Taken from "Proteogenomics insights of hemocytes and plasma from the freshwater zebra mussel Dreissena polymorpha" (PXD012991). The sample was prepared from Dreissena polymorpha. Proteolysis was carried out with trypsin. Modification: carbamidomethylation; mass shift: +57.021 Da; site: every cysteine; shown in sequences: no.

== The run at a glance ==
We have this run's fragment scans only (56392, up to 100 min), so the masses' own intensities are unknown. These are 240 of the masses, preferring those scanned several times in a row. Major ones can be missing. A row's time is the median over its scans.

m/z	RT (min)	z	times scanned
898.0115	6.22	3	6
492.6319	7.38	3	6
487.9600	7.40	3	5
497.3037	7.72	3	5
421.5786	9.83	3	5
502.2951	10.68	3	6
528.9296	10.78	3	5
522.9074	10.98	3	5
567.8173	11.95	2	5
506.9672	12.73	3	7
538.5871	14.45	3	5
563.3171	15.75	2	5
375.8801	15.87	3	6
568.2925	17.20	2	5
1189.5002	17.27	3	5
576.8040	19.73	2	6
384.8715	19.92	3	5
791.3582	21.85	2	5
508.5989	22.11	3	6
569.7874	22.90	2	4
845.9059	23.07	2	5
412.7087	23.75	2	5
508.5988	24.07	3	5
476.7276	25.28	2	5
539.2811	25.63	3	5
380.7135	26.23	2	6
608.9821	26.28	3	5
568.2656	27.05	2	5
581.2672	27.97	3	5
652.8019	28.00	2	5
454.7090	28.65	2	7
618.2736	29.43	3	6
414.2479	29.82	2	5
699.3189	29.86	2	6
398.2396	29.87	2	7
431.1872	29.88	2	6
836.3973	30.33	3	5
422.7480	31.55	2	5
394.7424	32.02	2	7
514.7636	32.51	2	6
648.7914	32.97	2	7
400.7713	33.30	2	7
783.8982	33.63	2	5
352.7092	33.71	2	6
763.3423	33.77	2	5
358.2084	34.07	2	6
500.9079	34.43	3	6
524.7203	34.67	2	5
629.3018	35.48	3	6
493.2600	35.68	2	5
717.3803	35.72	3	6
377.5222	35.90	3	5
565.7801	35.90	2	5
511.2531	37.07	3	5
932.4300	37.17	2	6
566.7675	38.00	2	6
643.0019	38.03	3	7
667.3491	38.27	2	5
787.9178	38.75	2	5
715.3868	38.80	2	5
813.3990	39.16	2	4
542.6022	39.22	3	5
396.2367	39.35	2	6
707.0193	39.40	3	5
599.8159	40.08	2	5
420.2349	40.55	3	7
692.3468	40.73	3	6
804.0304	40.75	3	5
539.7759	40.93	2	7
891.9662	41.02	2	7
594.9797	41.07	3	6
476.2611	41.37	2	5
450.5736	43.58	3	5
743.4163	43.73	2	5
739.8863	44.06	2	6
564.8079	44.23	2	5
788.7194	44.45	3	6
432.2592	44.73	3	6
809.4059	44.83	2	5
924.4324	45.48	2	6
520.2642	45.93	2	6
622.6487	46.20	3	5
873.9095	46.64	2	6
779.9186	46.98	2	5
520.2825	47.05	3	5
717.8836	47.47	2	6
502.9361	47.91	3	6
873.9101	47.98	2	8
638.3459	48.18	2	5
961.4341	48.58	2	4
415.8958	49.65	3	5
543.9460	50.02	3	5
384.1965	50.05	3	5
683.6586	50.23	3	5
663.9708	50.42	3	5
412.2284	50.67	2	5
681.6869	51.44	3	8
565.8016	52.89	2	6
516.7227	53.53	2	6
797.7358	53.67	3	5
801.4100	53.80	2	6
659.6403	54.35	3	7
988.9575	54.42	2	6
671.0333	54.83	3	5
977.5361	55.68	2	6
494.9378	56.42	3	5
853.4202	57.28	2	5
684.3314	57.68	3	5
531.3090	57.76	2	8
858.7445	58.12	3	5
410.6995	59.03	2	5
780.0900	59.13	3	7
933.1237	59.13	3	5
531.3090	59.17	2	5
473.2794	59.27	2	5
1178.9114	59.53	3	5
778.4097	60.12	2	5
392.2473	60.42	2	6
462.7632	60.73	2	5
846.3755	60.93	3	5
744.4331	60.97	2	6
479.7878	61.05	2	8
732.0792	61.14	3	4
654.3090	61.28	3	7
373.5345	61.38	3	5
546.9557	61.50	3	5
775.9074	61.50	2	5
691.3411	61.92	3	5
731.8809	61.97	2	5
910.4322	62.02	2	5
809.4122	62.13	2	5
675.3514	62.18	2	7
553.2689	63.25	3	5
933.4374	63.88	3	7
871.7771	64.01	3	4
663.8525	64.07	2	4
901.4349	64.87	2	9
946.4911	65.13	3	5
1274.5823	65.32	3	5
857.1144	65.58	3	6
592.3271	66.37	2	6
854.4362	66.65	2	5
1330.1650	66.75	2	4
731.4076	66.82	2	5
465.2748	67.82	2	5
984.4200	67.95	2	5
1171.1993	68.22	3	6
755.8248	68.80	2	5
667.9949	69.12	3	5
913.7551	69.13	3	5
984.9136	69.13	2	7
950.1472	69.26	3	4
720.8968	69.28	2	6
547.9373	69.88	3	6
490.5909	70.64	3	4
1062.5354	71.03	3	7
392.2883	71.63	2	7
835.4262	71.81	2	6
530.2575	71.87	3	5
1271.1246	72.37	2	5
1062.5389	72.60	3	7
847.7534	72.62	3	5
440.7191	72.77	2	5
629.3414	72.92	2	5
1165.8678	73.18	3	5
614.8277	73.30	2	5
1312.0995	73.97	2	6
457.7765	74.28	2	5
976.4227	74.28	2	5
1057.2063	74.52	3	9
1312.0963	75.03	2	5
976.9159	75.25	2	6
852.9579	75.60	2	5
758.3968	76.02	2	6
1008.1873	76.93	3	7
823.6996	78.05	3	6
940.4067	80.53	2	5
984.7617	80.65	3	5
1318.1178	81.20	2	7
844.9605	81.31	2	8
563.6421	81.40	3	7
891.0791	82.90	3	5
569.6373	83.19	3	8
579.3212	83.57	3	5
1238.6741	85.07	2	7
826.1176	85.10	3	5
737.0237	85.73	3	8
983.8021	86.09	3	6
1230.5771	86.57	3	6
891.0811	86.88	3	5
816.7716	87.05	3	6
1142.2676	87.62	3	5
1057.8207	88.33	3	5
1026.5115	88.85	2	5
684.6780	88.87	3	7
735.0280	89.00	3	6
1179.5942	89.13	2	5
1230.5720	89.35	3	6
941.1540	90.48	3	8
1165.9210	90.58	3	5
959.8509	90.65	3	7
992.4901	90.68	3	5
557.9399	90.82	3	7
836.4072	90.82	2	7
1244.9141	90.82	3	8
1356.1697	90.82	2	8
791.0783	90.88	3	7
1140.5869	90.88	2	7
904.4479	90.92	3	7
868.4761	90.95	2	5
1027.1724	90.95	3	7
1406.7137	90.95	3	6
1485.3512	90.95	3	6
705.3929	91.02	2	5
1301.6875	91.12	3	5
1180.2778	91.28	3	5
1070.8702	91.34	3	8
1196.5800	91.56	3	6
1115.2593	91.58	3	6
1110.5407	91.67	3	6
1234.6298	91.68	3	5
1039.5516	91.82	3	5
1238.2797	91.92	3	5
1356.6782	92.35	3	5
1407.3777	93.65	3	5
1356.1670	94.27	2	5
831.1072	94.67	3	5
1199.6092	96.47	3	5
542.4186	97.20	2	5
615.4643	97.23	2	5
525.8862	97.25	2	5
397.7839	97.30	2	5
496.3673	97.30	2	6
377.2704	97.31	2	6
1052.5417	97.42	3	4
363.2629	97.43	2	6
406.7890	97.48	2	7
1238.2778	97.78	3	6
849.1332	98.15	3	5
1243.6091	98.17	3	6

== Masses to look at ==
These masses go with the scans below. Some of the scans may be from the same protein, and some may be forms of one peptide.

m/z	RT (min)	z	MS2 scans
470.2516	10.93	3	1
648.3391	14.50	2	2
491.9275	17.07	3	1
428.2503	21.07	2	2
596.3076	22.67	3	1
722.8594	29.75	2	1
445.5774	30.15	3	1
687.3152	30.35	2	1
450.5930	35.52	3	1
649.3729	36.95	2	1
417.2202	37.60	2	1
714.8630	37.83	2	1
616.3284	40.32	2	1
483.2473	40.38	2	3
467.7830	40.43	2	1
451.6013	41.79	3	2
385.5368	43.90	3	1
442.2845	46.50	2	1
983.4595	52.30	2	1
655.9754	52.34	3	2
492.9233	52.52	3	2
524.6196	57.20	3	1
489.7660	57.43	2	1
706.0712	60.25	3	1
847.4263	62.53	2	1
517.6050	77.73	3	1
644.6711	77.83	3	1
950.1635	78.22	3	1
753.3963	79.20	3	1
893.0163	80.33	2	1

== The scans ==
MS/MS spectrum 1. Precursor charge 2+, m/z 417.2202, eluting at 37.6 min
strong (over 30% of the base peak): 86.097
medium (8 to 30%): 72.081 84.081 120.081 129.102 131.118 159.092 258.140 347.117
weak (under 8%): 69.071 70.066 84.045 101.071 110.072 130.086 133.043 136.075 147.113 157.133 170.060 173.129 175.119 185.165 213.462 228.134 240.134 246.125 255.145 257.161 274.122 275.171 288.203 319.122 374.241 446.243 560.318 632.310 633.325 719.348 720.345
Likeliest peptide: ISWSSPR with an M+1 precursor [0.75]; else ISQETQK [0.15]
Fragment assignments for the leading candidate: 70.066 [imm(P)], 86.097 [imm(L/I)], 159.092 [imm(W)], 173.129 [a2+], 175.119 [y1+], 255.145 [y2-NH3+], 446.243 [y4+], 632.310 [y5+], 719.348 [y6+], 720.345 [y6+ isotope]

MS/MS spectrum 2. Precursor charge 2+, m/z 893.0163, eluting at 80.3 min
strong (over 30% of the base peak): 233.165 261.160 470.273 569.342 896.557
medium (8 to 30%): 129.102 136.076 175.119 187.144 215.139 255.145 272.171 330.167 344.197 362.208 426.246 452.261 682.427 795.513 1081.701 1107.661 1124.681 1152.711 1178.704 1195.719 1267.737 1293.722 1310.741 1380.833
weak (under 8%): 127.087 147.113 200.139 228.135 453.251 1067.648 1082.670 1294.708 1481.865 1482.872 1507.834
Likeliest peptide: FLTLDAGK[+43.0058]TLLVPTPR [0.90]
Fragment assignments: 175.119 [y1+], 187.144 [int LT-CO], 215.139 [int LT], 233.165 [a2+], 255.145 [y2-NH3+], 261.160 [b2+], 272.171 [y2+], 330.167 [int TLD], 344.197 [b3-H2O+], 362.208 [b3+], 452.261 [y4-H2O+], 453.251 [y4-NH3+], 470.273 [y4+], 569.342 [y5+], 682.427 [y6+], 795.513 [y7+], 896.557 [y8+], 1067.648 [y9+], 1107.661 [y10-NH3+], 1124.681 [y10+], 1178.704 [y11-NH3+], 1195.719 [y11+], 1293.722 [y12-NH3+], 1310.741 [y12+], 1507.834 [y14-NH3+]

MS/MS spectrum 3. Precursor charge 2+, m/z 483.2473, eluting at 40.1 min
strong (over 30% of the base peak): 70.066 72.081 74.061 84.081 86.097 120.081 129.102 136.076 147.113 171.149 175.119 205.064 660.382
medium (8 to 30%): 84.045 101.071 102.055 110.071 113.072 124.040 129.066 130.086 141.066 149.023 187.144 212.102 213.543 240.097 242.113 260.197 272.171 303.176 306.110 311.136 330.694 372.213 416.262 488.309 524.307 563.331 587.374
Likeliest peptide: M[+15.9949]GTPFLQR [0.99]
Fragment assignments: 70.066 [imm(P)], 74.061 [imm(T)], 84.045 [imm(Q-NH3)], 86.097 [imm(L/I)], 101.071 [imm(Q)], 120.081 [imm(F)], 141.066 [b2-CH4SO+], 175.119 [y1+], 205.064 [b2+], 242.113 [b3-CH4SO+], 303.176 [y2+], 306.110 [b3+], 330.694 [y5++], 372.213 [y6-H2O++], 416.262 [y3+], 563.331 [y4+], 660.382 [y5+]

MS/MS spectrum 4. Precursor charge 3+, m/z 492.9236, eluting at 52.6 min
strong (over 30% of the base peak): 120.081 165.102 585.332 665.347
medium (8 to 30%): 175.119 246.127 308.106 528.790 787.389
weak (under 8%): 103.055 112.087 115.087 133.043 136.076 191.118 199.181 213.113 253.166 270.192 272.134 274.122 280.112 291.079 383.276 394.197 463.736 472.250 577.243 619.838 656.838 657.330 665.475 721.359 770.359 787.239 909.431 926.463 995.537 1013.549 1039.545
Likeliest peptide: FCLIRPLCQNR [0.99]
Fragment assignments: 112.087 [imm(R-NH3)], 120.081 [imm(F)], 133.043 [imm(C(cam))], 175.119 [y1+], 246.127 [int CL-CO], 270.192 [int IR], 272.134 [y2-NH3+], 274.122 [int CL], 280.112 [a2+], 308.106 [b2+], 383.276 [int LIR], 394.197 [y6++], 463.736 [y7-NH3++], 472.250 [y7++], 528.790 [y8++], 585.332 [y9++], 656.838 [y10-NH3++], 665.347 [y10++], 770.359 [y6-NH3+], 787.389 [y6+], 926.463 [y7-NH3+], 1039.545 [y8-NH3+]

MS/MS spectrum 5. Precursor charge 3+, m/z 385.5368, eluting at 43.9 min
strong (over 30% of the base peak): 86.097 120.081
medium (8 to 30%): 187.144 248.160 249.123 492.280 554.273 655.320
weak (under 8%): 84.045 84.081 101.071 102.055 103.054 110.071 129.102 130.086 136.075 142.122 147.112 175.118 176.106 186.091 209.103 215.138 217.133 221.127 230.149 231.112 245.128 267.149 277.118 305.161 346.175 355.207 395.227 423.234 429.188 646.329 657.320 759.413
Likeliest peptide: FFTLYQHAK [0.90]; else FTFLYQHAK [0.10]
Fragment assignments for the leading candidate: 84.045 [imm(Q-NH3)], 84.081 [imm(K-NH3)], 86.097 [imm(L/I)], 101.071 [imm(Q)], 110.071 [imm(H)], 120.081 [imm(F)], 129.102 [y1-H2O+], 130.086 [y1-NH3+], 136.075 [imm(Y)], 147.112 [y1+], 187.144 [int TL-CO], 209.103 [int HA], 215.138 [int TL], 221.127 [int FT-CO], 231.112 [int FT-H2O], 249.123 [int FT], 267.149 [a2+], 355.207 [y3+], 429.188 [int YQH], 646.329 [y5+], 759.413 [y6+]

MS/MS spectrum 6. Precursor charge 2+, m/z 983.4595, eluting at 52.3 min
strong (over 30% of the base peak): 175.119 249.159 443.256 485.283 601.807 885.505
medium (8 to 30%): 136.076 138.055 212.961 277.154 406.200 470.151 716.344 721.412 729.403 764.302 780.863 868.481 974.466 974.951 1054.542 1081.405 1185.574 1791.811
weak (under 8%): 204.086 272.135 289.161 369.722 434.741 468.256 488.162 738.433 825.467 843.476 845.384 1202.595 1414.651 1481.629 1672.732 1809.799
Likeliest peptide: YIEENDMADFPRPVNR [0.99]
Fragment assignments: 136.076 [imm(Y)], 175.119 [y1+], 249.159 [a2+], 272.135 [y2-NH3+], 277.154 [b2+], 289.161 [y2+], 406.200 [b3+], 468.256 [y4-NH3+], 485.283 [y4+], 488.162 [int EEND], 601.807 [y10++], 716.344 [y12++], 721.412 [y6-NH3+], 738.433 [y6+], 764.302 [b6+], 780.863 [y13++], 845.384 [y14++], 868.481 [y7-NH3+], 885.505 [y7+], 974.466 [parent-H2O++], 974.951 [parent-NH3++], 1054.542 [y9-NH3+], 1081.405 [b9+], 1185.574 [y10-NH3+], 1202.595 [y10+], 1414.651 [y12-NH3+], 1481.629 [b12+], 1672.732 [y14-NH3+], 1791.811 [b15+]

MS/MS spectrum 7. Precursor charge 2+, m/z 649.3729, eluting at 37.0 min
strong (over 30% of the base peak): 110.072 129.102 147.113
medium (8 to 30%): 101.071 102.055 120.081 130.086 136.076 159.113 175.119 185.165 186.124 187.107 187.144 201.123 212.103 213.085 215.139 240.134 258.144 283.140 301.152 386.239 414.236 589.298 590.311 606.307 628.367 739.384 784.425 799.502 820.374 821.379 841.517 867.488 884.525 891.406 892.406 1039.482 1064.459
Likeliest peptide: TIM[+15.9949]HLIVNNVK [0.90]
Fragment assignments: 110.072 [imm(H)], 129.102 [y1-H2O+], 130.086 [y1-NH3+], 147.113 [y1+], 187.144 [a2+], 215.139 [b2+], 799.502 [y7+]

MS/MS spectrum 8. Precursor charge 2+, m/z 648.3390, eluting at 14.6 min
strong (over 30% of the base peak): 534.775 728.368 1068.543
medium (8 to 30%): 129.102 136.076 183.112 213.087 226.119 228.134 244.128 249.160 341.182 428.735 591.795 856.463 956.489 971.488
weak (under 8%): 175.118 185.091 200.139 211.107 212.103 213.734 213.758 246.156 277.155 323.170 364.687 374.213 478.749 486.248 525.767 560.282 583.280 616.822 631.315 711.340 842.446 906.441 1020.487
Likeliest peptide: INPDKPQEQAR [0.99]
Fragment assignments: 175.118 [y1+], 185.091 [int PD-CO], 200.139 [a2+], 211.107 [b2-NH3+], 212.103 [int NP], 213.087 [int PD], 226.119 [int PQ], 228.134 [b2+], 244.128 [int DK], 246.156 [y2+], 341.182 [int PDK], 364.687 [y6++], 374.213 [y3+], 428.735 [y7++], 486.248 [y8++], 525.767 [b9++], 534.775 [y9++], 583.280 [y10-NH3++], 591.795 [y10++], 631.315 [y5+], 711.340 [y6-NH3+], 728.368 [y6+], 856.463 [y7+], 971.488 [y8+], 1068.543 [y9+]

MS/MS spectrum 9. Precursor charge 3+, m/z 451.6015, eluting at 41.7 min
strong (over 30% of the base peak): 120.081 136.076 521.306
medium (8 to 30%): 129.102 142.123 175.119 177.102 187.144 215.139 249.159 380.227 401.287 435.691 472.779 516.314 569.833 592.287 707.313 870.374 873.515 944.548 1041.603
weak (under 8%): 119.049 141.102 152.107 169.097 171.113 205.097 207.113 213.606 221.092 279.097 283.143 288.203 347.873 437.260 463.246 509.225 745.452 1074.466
Likeliest peptide: ITPPAGATKDILR [0.99]
Fragment assignments: 175.119 [y1+], 187.144 [a2+], 215.139 [b2+], 288.203 [y2+], 347.873 [y10+++], 380.227 [y11+++], 401.287 [y3+], 437.260 [y8++], 472.779 [y9++], 516.314 [y4+], 521.306 [y10++], 569.833 [y11++], 745.452 [y6+], 873.515 [y8+], 944.548 [y9+], 1041.603 [y10+]

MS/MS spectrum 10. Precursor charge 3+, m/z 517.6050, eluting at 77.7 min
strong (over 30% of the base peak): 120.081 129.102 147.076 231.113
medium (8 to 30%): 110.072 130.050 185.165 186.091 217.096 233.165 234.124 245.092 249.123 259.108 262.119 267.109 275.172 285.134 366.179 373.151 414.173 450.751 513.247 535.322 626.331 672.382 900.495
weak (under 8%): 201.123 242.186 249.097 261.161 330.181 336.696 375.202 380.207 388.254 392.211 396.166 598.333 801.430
Likeliest peptide: EFNFLVEHFLKQ [0.99]
Fragment assignments: 110.072 [imm(H)], 120.081 [imm(F)], 130.050 [y1-NH3+], 147.076 [y1+], 233.165 [int FL-CO], 234.124 [int FN-CO], 242.186 [int LK], 249.097 [int EH-H2O], 249.123 [a2+], 259.108 [b2-H2O+], 261.161 [int FL], 262.119 [int FN], 267.109 [int EH], 275.172 [y2+], 285.134 [int HF], 336.696 [y5++], 366.179 [int VEH], 373.151 [b3-H2O+], 375.202 [int NFL], 388.254 [y3+], 392.211 [y6-H2O++], 450.751 [y7++], 513.247 [int VEHF], 535.322 [y4+], 672.382 [y5+], 801.430 [y6+], 900.495 [y7+]

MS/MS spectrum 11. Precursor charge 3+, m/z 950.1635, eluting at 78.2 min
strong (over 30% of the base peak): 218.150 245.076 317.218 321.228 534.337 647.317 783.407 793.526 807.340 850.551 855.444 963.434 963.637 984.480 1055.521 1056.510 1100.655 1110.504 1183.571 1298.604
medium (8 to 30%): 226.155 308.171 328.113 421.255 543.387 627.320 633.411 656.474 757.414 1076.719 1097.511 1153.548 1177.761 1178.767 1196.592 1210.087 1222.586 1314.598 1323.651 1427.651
Likeliest peptide: KPIQCLDEAQDEDETLLGHLLLVAK [0.99]
Fragment assignments: 218.150 [y2+], 226.155 [b2+], 245.076 [int DE], 308.171 [int LGH], 317.218 [y3+], 321.228 [b3-H2O+], 421.255 [int LLGH], 543.387 [y5+], 627.320 [b5+], 656.474 [y6+], 793.526 [y7+], 850.551 [y8+], 855.444 [b7+], 963.637 [y9+], 984.480 [b8+], 1055.521 [b9+], 1076.719 [y10+], 1153.548 [b20++], 1177.761 [y11+], 1178.767 [y11+ isotope], 1183.571 [b10+], 1210.087 [b21++], 1298.604 [b11+], 1427.651 [b12+]

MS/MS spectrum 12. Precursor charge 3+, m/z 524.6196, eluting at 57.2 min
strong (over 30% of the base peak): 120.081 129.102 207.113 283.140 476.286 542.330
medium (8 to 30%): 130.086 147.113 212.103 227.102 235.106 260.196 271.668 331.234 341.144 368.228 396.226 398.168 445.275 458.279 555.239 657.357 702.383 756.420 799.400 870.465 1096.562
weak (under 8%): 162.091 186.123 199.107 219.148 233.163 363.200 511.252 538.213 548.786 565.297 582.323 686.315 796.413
Likeliest peptide: SFKLPENVDPNALK [0.99]
Fragment assignments: 120.081 [imm(F)], 129.102 [y1-H2O+], 130.086 [y1-NH3+], 147.113 [y1+], 199.107 [int PE-CO], 207.113 [a2+], 212.103 [int PN], 227.102 [int PE], 235.106 [b2+], 260.196 [y2+], 271.668 [y5++], 283.140 [int PNA], 331.234 [y3+], 341.144 [int PEN], 363.200 [b3+], 396.226 [int PNAL], 398.168 [int DPNA], 445.275 [y4+], 458.279 [b4-H2O+], 476.286 [b4+], 542.330 [y5+], 548.786 [y10++], 555.239 [int PENVD], 657.357 [y6+], 702.383 [b6+], 756.420 [y7+], 799.400 [b7-NH3+], 870.465 [y8+], 1096.562 [y10+]

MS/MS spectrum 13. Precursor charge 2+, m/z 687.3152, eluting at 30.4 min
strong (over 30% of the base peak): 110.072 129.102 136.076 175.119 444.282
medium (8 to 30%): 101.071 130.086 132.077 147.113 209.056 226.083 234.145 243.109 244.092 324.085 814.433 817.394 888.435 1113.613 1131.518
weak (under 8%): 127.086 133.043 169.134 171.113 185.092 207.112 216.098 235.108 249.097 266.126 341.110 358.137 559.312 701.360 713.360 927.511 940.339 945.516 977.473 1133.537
Likeliest peptide: NQDQAEEDPLSK [0.99]
Fragment assignments: 101.071 [imm(Q)], 129.102 [y1-H2O+], 130.086 [y1-NH3+], 147.113 [y1+], 226.083 [b2-NH3+], 234.145 [y2+], 243.109 [b2+], 341.110 [b3-NH3+], 358.137 [b3+], 444.282 [y4+], 559.312 [y5+], 817.394 [y7+], 888.435 [y8+], 1131.518 [y10+]

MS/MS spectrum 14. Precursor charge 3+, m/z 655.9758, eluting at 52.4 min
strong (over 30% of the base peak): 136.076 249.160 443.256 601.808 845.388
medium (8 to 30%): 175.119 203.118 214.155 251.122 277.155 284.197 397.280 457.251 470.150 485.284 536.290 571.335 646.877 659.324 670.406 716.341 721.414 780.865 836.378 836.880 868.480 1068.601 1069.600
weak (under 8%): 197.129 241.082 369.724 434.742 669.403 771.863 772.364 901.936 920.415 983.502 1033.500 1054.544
Same neutral mass as scan 6, in a different charge state and at about the same time. The peaks in common include scan 6's b2+, y1+, y4+, y10++, y12++, y13++ and y14++.
Likeliest peptide: YIEENDMADFPRPVNR [0.99]
Fragment assignments: 136.076 [imm(Y)], 175.119 [y1+], 197.129 [int PV], 249.160 [a2+], 277.155 [b2+], 369.724 [y6++], 434.742 [y7-NH3++], 443.256 [y7++], 485.284 [y4+], 536.290 [y9++], 601.808 [y10++], 659.324 [y11++], 716.341 [y12++], 721.414 [y6-NH3+], 771.863 [y13-H2O++], 772.364 [y13-H2O++ isotope], 780.865 [y13++], 836.378 [y14-H2O++], 836.880 [y14-NH3++], 845.388 [y14++], 868.480 [y7-NH3+], 901.936 [y15++], 983.502 [y8-NH3+], 1054.544 [y9-NH3+]

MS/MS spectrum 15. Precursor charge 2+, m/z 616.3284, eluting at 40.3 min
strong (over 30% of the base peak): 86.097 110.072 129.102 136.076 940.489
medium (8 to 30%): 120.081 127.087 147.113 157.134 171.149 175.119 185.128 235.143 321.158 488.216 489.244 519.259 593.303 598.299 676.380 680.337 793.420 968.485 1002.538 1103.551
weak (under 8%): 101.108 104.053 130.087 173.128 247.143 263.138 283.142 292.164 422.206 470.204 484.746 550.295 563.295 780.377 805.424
Likeliest peptide: KYFLSSPAYR [0.99]
Fragment assignments: 86.097 [imm(L/I)], 101.108 [a1+], 120.081 [imm(F)], 136.076 [imm(Y)], 175.119 [y1+], 292.164 [b2+], 321.158 [y2-NH3+], 422.206 [b3-NH3+], 489.244 [y4-NH3+], 593.303 [y5+], 680.337 [y6+], 793.420 [y7+], 805.424 [b7-H2O+], 940.489 [y8+], 1103.551 [y9+]

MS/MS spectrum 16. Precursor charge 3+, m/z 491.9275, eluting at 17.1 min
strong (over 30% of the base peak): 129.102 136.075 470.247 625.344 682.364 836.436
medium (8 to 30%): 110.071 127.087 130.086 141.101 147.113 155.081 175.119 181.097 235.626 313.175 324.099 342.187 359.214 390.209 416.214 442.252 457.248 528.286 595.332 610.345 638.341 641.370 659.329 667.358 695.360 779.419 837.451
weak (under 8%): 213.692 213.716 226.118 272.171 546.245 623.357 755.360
Likeliest peptide: RGGAQPAGPGPANAPR [0.99]
Fragment assignments: 127.087 [int GP-CO], 155.081 [int GP], 175.119 [y1+], 226.118 [int QP], 235.626 [b5++], 272.171 [y2+], 313.175 [y6++], 342.187 [b4+], 390.209 [y8++], 416.214 [b10-H2O++], 442.252 [a5+], 457.248 [y4+], 470.247 [b5+], 528.286 [y5+], 610.345 [a7+], 625.344 [y6+], 638.341 [b7+], 659.329 [y15++], 667.358 [a8+], 682.364 [y7+], 695.360 [b8+], 779.419 [y8+], 836.436 [y9+]

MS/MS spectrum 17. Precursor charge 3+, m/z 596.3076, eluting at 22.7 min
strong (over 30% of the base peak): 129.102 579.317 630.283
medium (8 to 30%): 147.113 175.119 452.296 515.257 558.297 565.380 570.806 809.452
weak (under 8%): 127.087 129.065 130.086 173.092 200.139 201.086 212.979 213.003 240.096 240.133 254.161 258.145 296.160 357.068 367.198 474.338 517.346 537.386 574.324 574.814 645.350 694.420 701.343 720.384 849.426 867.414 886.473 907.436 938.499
Likeliest peptide: RPVVLEDEEEQSTKK [0.90]
Fragment assignments: 129.102 [y1-H2O+], 130.086 [y1-NH3+], 147.113 [y1+], 254.161 [b2+], 452.296 [b4+], 537.386 [a5+], 565.380 [b5+], 574.324 [y5-NH3+], 694.420 [b6+], 720.384 [y6+], 809.452 [b7+], 849.426 [y7+], 938.499 [b8+]

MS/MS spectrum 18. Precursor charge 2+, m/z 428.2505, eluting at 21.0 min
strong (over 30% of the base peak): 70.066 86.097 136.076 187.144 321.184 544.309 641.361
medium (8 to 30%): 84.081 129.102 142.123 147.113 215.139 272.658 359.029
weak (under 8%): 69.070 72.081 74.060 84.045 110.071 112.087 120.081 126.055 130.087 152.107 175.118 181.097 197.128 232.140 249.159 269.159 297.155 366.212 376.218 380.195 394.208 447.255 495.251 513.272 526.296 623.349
Relative to scan 9, this peptide measures about 497.30 Da lighter. The peaks in common include that scan's b2+. Shifted by that mass, divided by the ion's charge: that scan's y8+ to 376.218 (y4+ here), y9+ to 447.255 (y5+ here), y10+ to 544.309 (y6+ here), y10++ to 272.658 (y6++ here), y11++ to 321.184 (y7++ here).
Likeliest peptide: ITPPAGATK [0.99]
Fragment assignments: 70.066 [imm(P)], 74.060 [imm(T)], 84.081 [imm(K-NH3)], 86.097 [imm(L/I)], 129.102 [y1-H2O+], 130.087 [y1-NH3+], 147.113 [y1+], 187.144 [a2+], 197.128 [b2-H2O+], 215.139 [b2+], 272.658 [y6++], 297.155 [int PAGA], 321.184 [y7++], 376.218 [y4+], 394.208 [int PPAGA], 447.255 [y5+], 526.296 [y6-H2O+], 544.309 [y6+], 623.349 [y7-H2O+], 641.361 [y7+]

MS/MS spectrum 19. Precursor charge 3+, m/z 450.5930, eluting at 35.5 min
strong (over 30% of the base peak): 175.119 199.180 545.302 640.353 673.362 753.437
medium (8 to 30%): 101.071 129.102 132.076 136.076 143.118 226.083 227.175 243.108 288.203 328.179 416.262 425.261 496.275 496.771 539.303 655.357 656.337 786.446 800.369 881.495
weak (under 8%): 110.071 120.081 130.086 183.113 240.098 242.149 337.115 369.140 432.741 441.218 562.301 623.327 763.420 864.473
Likeliest peptide: ILNQQLTNHIR [0.99]
Fragment assignments: 101.071 [imm(Q)], 110.071 [imm(H)], 175.119 [y1+], 199.180 [a2+], 227.175 [b2+], 242.149 [int QL], 243.108 [int NQ], 288.203 [y2+], 425.261 [y3+], 432.741 [y7-NH3++], 496.275 [y8-H2O++], 496.771 [y8-NH3++], 539.303 [y4+], 562.301 [y9++], 623.327 [y5-NH3+], 640.353 [y5+], 753.437 [y6+], 864.473 [y7-NH3+], 881.495 [y7+]

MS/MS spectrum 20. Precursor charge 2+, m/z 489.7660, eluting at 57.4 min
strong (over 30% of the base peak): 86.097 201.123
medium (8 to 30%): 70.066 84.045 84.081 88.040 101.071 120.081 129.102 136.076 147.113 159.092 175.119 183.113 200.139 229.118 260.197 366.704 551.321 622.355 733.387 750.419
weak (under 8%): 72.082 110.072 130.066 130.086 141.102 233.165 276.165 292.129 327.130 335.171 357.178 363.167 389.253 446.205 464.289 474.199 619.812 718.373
Likeliest peptide: DLQASGFLK [0.99]
Fragment assignments: 84.045 [imm(Q-NH3)], 84.081 [imm(K-NH3)], 86.097 [imm(L/I)], 88.040 [a1+], 101.071 [imm(Q)], 120.081 [imm(F)], 129.102 [y1-H2O+], 130.086 [y1-NH3+], 147.113 [y1+], 201.123 [a2+], 229.118 [b2+], 260.197 [y2+], 276.165 [y5++], 292.129 [int SGF], 357.178 [b3+], 363.167 [int ASGF], 366.704 [y7-H2O++], 389.253 [y3-H2O+], 464.289 [y4+], 551.321 [y5+], 622.355 [y6+], 733.387 [y7-NH3+], 750.419 [y7+]

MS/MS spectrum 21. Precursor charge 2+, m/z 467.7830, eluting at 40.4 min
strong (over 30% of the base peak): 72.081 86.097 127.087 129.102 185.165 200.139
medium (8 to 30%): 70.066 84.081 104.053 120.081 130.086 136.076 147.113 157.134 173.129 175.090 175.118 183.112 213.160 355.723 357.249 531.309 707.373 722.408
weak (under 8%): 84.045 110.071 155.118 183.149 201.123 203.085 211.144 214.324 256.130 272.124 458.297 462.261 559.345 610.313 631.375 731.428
Likeliest peptide: VIYTTPIK [0.99]
Fragment assignments: 70.066 [imm(P)], 72.081 [imm(V)], 84.081 [imm(K-NH3)], 86.097 [imm(L/I)], 129.102 [y1-H2O+], 130.086 [y1-NH3+], 136.076 [imm(Y)], 147.113 [y1+], 183.149 [int PI-CO], 185.165 [a2+], 211.144 [int PI], 213.160 [b2+], 357.249 [y3+], 458.297 [y4+], 559.345 [y5+], 722.408 [y6+]

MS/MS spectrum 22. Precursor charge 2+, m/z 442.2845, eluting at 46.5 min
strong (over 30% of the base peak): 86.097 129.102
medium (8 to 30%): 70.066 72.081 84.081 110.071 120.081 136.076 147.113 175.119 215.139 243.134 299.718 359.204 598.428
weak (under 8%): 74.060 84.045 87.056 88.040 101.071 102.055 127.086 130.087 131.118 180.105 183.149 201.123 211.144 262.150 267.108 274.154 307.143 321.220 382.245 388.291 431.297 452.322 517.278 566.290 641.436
Likeliest peptide: unassigned

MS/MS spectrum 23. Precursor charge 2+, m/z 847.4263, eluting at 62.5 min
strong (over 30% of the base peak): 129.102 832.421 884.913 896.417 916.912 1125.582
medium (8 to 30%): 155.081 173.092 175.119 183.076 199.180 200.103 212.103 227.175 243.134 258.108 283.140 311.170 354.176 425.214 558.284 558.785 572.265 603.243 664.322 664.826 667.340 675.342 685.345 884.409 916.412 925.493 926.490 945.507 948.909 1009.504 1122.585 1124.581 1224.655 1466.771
Likeliest peptide: GAATAAELIPTM[+15.9949]QEFK [0.90]
Fragment assignments: 129.102 [y1-H2O+], 200.103 [b3+], 283.140 [b4-H2O+], 354.176 [b5-H2O+], 425.214 [b6-H2O+], 572.265 [b7+], 603.243 [int PTM[+15.9949]QE], 667.340 [b8-H2O+], 685.345 [b8+], 832.421 [y7-CH4SO+], 896.417 [y7+], 945.507 [y8-CH4SO+], 1009.504 [y8+], 1122.585 [y9+]

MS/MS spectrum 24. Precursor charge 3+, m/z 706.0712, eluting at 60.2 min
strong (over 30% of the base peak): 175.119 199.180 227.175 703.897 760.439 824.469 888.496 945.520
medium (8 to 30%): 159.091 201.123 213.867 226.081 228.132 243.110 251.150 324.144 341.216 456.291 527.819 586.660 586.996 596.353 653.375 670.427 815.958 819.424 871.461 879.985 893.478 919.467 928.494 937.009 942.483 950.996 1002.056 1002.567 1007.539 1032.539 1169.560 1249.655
Relative to scan 19, this peptide measures about 766.43 Da heavier. The peaks in common include scan 19's b2+ and y1+. Moved by the same mass, divided by the ion's charge: that scan's y9++ to 945.520 (y16++ here).
Likeliest peptide: ILNQQLTNHIRDTLPALR [0.99]
Fragment assignments: 175.119 [y1+], 199.180 [a2+], 227.175 [b2+], 228.132 [int LN], 243.110 [int NQ], 251.150 [int HI], 341.216 [b3+], 456.291 [y4+], 527.819 [y9++], 596.353 [y10++], 653.375 [y11++], 670.427 [y6+], 703.897 [y12++], 760.439 [y13++], 815.958 [y14-NH3++], 824.469 [y14++], 879.985 [y15-NH3++], 888.496 [y15++], 937.009 [y16-NH3++], 945.520 [y16++], 1002.056 [y17++], 1002.567 [y17++ isotope]

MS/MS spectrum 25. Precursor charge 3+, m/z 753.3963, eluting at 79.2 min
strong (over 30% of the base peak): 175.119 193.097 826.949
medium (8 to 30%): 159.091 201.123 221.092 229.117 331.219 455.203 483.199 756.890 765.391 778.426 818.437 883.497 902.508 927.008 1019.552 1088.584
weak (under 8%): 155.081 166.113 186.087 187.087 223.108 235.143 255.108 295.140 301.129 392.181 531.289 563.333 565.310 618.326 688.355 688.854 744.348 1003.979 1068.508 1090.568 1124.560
Likeliest peptide: GYGQSIPPVRDWPLEFLQR [0.99]
Fragment assignments: 159.091 [imm(W)], 175.119 [y1+], 186.087 [int GQ], 193.097 [a2+], 201.123 [int SI], 221.092 [b2+], 563.333 [y4+], 565.310 [int PPVRD], 778.426 [y12++], 818.437 [y13-NH3++], 826.949 [y13++], 883.497 [y14++], 902.508 [y7+], 927.008 [y15++], 1019.552 [y17++], 1088.584 [y8+]

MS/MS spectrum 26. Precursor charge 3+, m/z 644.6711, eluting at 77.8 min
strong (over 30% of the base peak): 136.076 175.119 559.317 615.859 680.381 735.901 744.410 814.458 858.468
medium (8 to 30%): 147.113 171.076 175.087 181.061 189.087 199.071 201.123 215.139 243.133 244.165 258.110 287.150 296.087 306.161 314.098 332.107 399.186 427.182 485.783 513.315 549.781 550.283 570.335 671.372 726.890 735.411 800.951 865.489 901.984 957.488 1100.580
Likeliest peptide: ESDLQELFRPFGPIQR [0.99]
Fragment assignments: 175.119 [y1+], 189.087 [a2+], 199.071 [b2-H2O+], 215.139 [int EL-CO], 243.133 [int EL], 258.110 [int QE], 314.098 [b3-H2O+], 332.107 [b3+], 427.182 [b4-H2O+], 485.783 [y8++], 513.315 [y4+], 559.317 [y9++], 570.335 [y5+], 615.859 [y10++], 671.372 [y11-H2O++], 680.381 [y11++], 735.411 [y12-H2O++], 735.901 [y12-NH3++], 744.410 [y12++], 800.951 [y13++], 814.458 [y7+], 858.468 [y14++], 901.984 [y15++]

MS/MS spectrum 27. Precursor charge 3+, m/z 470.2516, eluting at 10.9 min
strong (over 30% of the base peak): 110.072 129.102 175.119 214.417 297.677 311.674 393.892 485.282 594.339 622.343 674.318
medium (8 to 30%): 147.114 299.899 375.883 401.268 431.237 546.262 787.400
Likeliest peptide: TRVQHLQDQQR [0.99]
Fragment assignments: 110.072 [imm(H)], 175.119 [y1+], 311.674 [b5++], 431.237 [y3+], 485.282 [b4+], 546.262 [y4+], 622.343 [b5+], 674.318 [y5+], 787.400 [y6+]

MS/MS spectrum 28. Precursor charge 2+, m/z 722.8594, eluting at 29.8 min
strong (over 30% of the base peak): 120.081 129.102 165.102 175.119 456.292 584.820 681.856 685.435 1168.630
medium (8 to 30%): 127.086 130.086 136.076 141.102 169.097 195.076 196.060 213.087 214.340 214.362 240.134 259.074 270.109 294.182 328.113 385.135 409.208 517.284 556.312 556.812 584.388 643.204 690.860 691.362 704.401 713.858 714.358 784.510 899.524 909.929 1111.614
Likeliest peptide: EM[+15.9949]GPDDVTKPAIR [0.99]
Fragment assignments: 141.102 [int PA-CO], 169.097 [int PA], 175.119 [y1+], 213.087 [b2-CH4SO+], 259.074 [b2-H2O+], 270.109 [b3-CH4SO+], 328.113 [int PDD], 385.135 [int GPDD], 456.292 [y4+], 556.312 [y10++], 556.812 [y10++ isotope], 584.388 [y5+], 584.820 [y11++], 643.204 [b6-H2O+], 685.435 [y6+], 690.860 [parent-CH4SO++], 713.858 [parent-H2O++], 784.510 [y7+], 899.524 [y8+], 1111.614 [y10+], 1168.630 [y11+]

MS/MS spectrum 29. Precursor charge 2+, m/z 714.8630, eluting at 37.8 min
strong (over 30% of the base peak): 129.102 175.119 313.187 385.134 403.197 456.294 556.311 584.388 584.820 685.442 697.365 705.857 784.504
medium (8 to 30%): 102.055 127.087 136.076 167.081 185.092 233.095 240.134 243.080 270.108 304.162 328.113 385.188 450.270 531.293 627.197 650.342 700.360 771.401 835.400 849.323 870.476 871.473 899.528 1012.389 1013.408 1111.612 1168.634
Against scan 28, this peptide measures about 15.99 Da lighter. Shared peaks include scan 28's y5+, y6+, y7+, y8+, y10+, y10++, y11+ and y11++.
Likeliest peptide: EMGPDDVTKPAIR [0.99]
Fragment assignments: 102.055 [a1+], 175.119 [y1+], 233.095 [a2+], 243.080 [b2-H2O+], 270.108 [int GPD], 328.113 [int PDD], 385.134 [int GPDD], 450.270 [y8++], 456.294 [y4+], 556.311 [y10++], 584.388 [y5+], 584.820 [y11++], 650.342 [y12++], 685.442 [y6+], 705.857 [parent-H2O++], 784.504 [y7+], 899.528 [y8+], 1111.612 [y10+], 1168.634 [y11+]

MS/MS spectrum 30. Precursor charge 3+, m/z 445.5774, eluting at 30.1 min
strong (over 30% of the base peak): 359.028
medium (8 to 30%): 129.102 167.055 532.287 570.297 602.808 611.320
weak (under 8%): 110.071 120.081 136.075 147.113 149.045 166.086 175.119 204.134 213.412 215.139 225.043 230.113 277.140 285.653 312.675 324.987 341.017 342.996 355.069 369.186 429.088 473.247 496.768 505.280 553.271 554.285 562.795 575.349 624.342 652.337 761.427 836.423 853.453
Likeliest peptide: IPDRPSVPSRPN [0.99]
Fragment assignments: 230.113 [y2+], 277.140 [y5-NH3++], 285.653 [y5++], 369.186 [y3-NH3+], 473.247 [y4+], 496.768 [y9-NH3++], 505.280 [y9++], 553.271 [y5-NH3+], 554.285 [y10-NH3++], 562.795 [y10++], 570.297 [y5+], 602.808 [y11-NH3++], 611.320 [y11++], 624.342 [int PSVPSR], 652.337 [y6-NH3+], 836.423 [y8-NH3+], 853.453 [y8+]

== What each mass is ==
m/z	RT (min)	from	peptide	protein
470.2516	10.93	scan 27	TRVQHLQDQQR	Epidermal growth factor receptor substrate 15-like 1 (A0A9D4L0Z7)
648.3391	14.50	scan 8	INPDKPQEQAR	Methenyltetrahydrofolate synthase domain-containing protein (A0A9D3Z3N2)
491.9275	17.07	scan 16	RGGAQPAGPGPANAPR	dynamin GTPase (A0A9D4J4X5)
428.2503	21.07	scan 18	ITPPAGATK	Methenyltetrahydrofolate synthase domain-containing protein (A0A9D3Z3N2)
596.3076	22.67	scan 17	RPVVLEDEEEQSTKK	Exosome RNA helicase MTR4 (A0A9D4L2W0)
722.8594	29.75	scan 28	EM[+15.9949]GPDDVTKPAIR	Methenyltetrahydrofolate synthase domain-containing protein (A0A9D3Z3N2)
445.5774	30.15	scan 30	IPDRPSVPSRPN	dynamin GTPase (A0A9D4J4X5)
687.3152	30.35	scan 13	NQDQAEEDPLSK	Eukaryotic translation initiation factor 3 subunit G (A0A9D4J7Q0)
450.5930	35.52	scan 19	ILNQQLTNHIR	dynamin GTPase (A0A9D4J4X5)
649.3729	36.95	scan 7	TIM[+15.9949]HLIVNNVK	dynamin GTPase (A0A9D4J4X5)
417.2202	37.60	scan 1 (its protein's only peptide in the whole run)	ISWSSPR with an M+1 precursor (uncertain)	Acetyl-coenzyme A synthetase (A0A9D3Y8W3), if the peptide is right (rests on one peptide)
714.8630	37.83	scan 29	EMGPDDVTKPAIR	Methenyltetrahydrofolate synthase domain-containing protein (A0A9D3Z3N2)
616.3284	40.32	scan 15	KYFLSSPAYR	dynamin GTPase (A0A9D4J4X5)
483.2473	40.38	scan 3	M[+15.9949]GTPFLQR	dynamin GTPase (A0A9D4J4X5)
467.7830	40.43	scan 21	VIYTTPIK	Exosome RNA helicase MTR4 (A0A9D4L2W0)
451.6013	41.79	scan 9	ITPPAGATKDILR	Methenyltetrahydrofolate synthase domain-containing protein (A0A9D3Z3N2)
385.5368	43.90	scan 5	FFTLYQHAK	AB hydrolase-1 domain-containing protein (A0A9D4IEF1)
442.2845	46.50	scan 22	unknown	-
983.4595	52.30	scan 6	YIEENDMADFPRPVNR	Methenyltetrahydrofolate synthase domain-containing protein (A0A9D3Z3N2)
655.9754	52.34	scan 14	YIEENDMADFPRPVNR	Methenyltetrahydrofolate synthase domain-containing protein (A0A9D3Z3N2)
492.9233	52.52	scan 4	FCLIRPLCQNR	Uncharacterized protein (A0A9D4DCV8)
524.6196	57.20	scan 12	SFKLPENVDPNALK	SHSP domain-containing protein (A0A9D4KV85)
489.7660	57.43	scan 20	DLQASGFLK	dynamin GTPase (A0A9D4J4X5)
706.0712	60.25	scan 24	ILNQQLTNHIRDTLPALR	dynamin GTPase (A0A9D4J4X5)
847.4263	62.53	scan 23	GAATAAELIPTM[+15.9949]QEFK	Methenyltetrahydrofolate synthase domain-containing protein (A0A9D3Z3N2)
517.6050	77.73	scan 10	EFNFLVEHFLKQ	AB hydrolase-1 domain-containing protein (A0A9D4IEF1)
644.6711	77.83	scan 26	ESDLQELFRPFGPIQR	Eukaryotic translation initiation factor 3 subunit G (A0A9D4J7Q0)
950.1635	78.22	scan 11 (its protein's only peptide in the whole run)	KPIQCLDEAQDEDETLLGHLLLVAK	HIT domain-containing protein (A0A9D4M5F1) (rests on one peptide)
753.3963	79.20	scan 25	GYGQSIPPVRDWPLEFLQR	AB hydrolase-1 domain-containing protein (A0A9D4IEF1)
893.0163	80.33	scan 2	FLTLDAGK[+43.0058]TLLVPTPR	Methenyltetrahydrofolate synthase domain-containing protein (A0A9D3Z3N2)

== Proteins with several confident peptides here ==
- Scans 2, 6, 8, 9, 14, 18, 23, 28 and 29: 7 peptides of Methenyltetrahydrofolate synthase domain-containing protein (DPMN_070751, A0A9D3Z3N2). These scans cover residues 39-51, 57-72, 79-94, 101-127 and 136-148 of its 326 residues.
- Scans 3, 7, 15, 16, 19, 20, 24 and 30: 8 peptides of dynamin GTPase (DPMN_149681, A0A9D4J4X5). These scans cover residues 203-212, 218-243, 515-523, 621-631 and 784-811 of its 811 residues.
- Scans 5, 10 and 25: 3 peptides of AB hydrolase-1 domain-containing protein (DPMN_170270, A0A9D4IEF1). These scans cover residues 34-42, 113-131 and 296-307 of its 307 residues.
- Scans 13 and 26: 2 peptides of Eukaryotic translation initiation factor 3 subunit G (DPMN_152219, A0A9D4J7Q0). These scans cover residues 112-123 and 306-321 of its 375 residues.
- Scans 17 and 21: 2 peptides of Exosome RNA helicase MTR4 (DPMN_092831, A0A9D4L2W0). These scans cover residues 55-69 and 170-177 of its 1024 residues.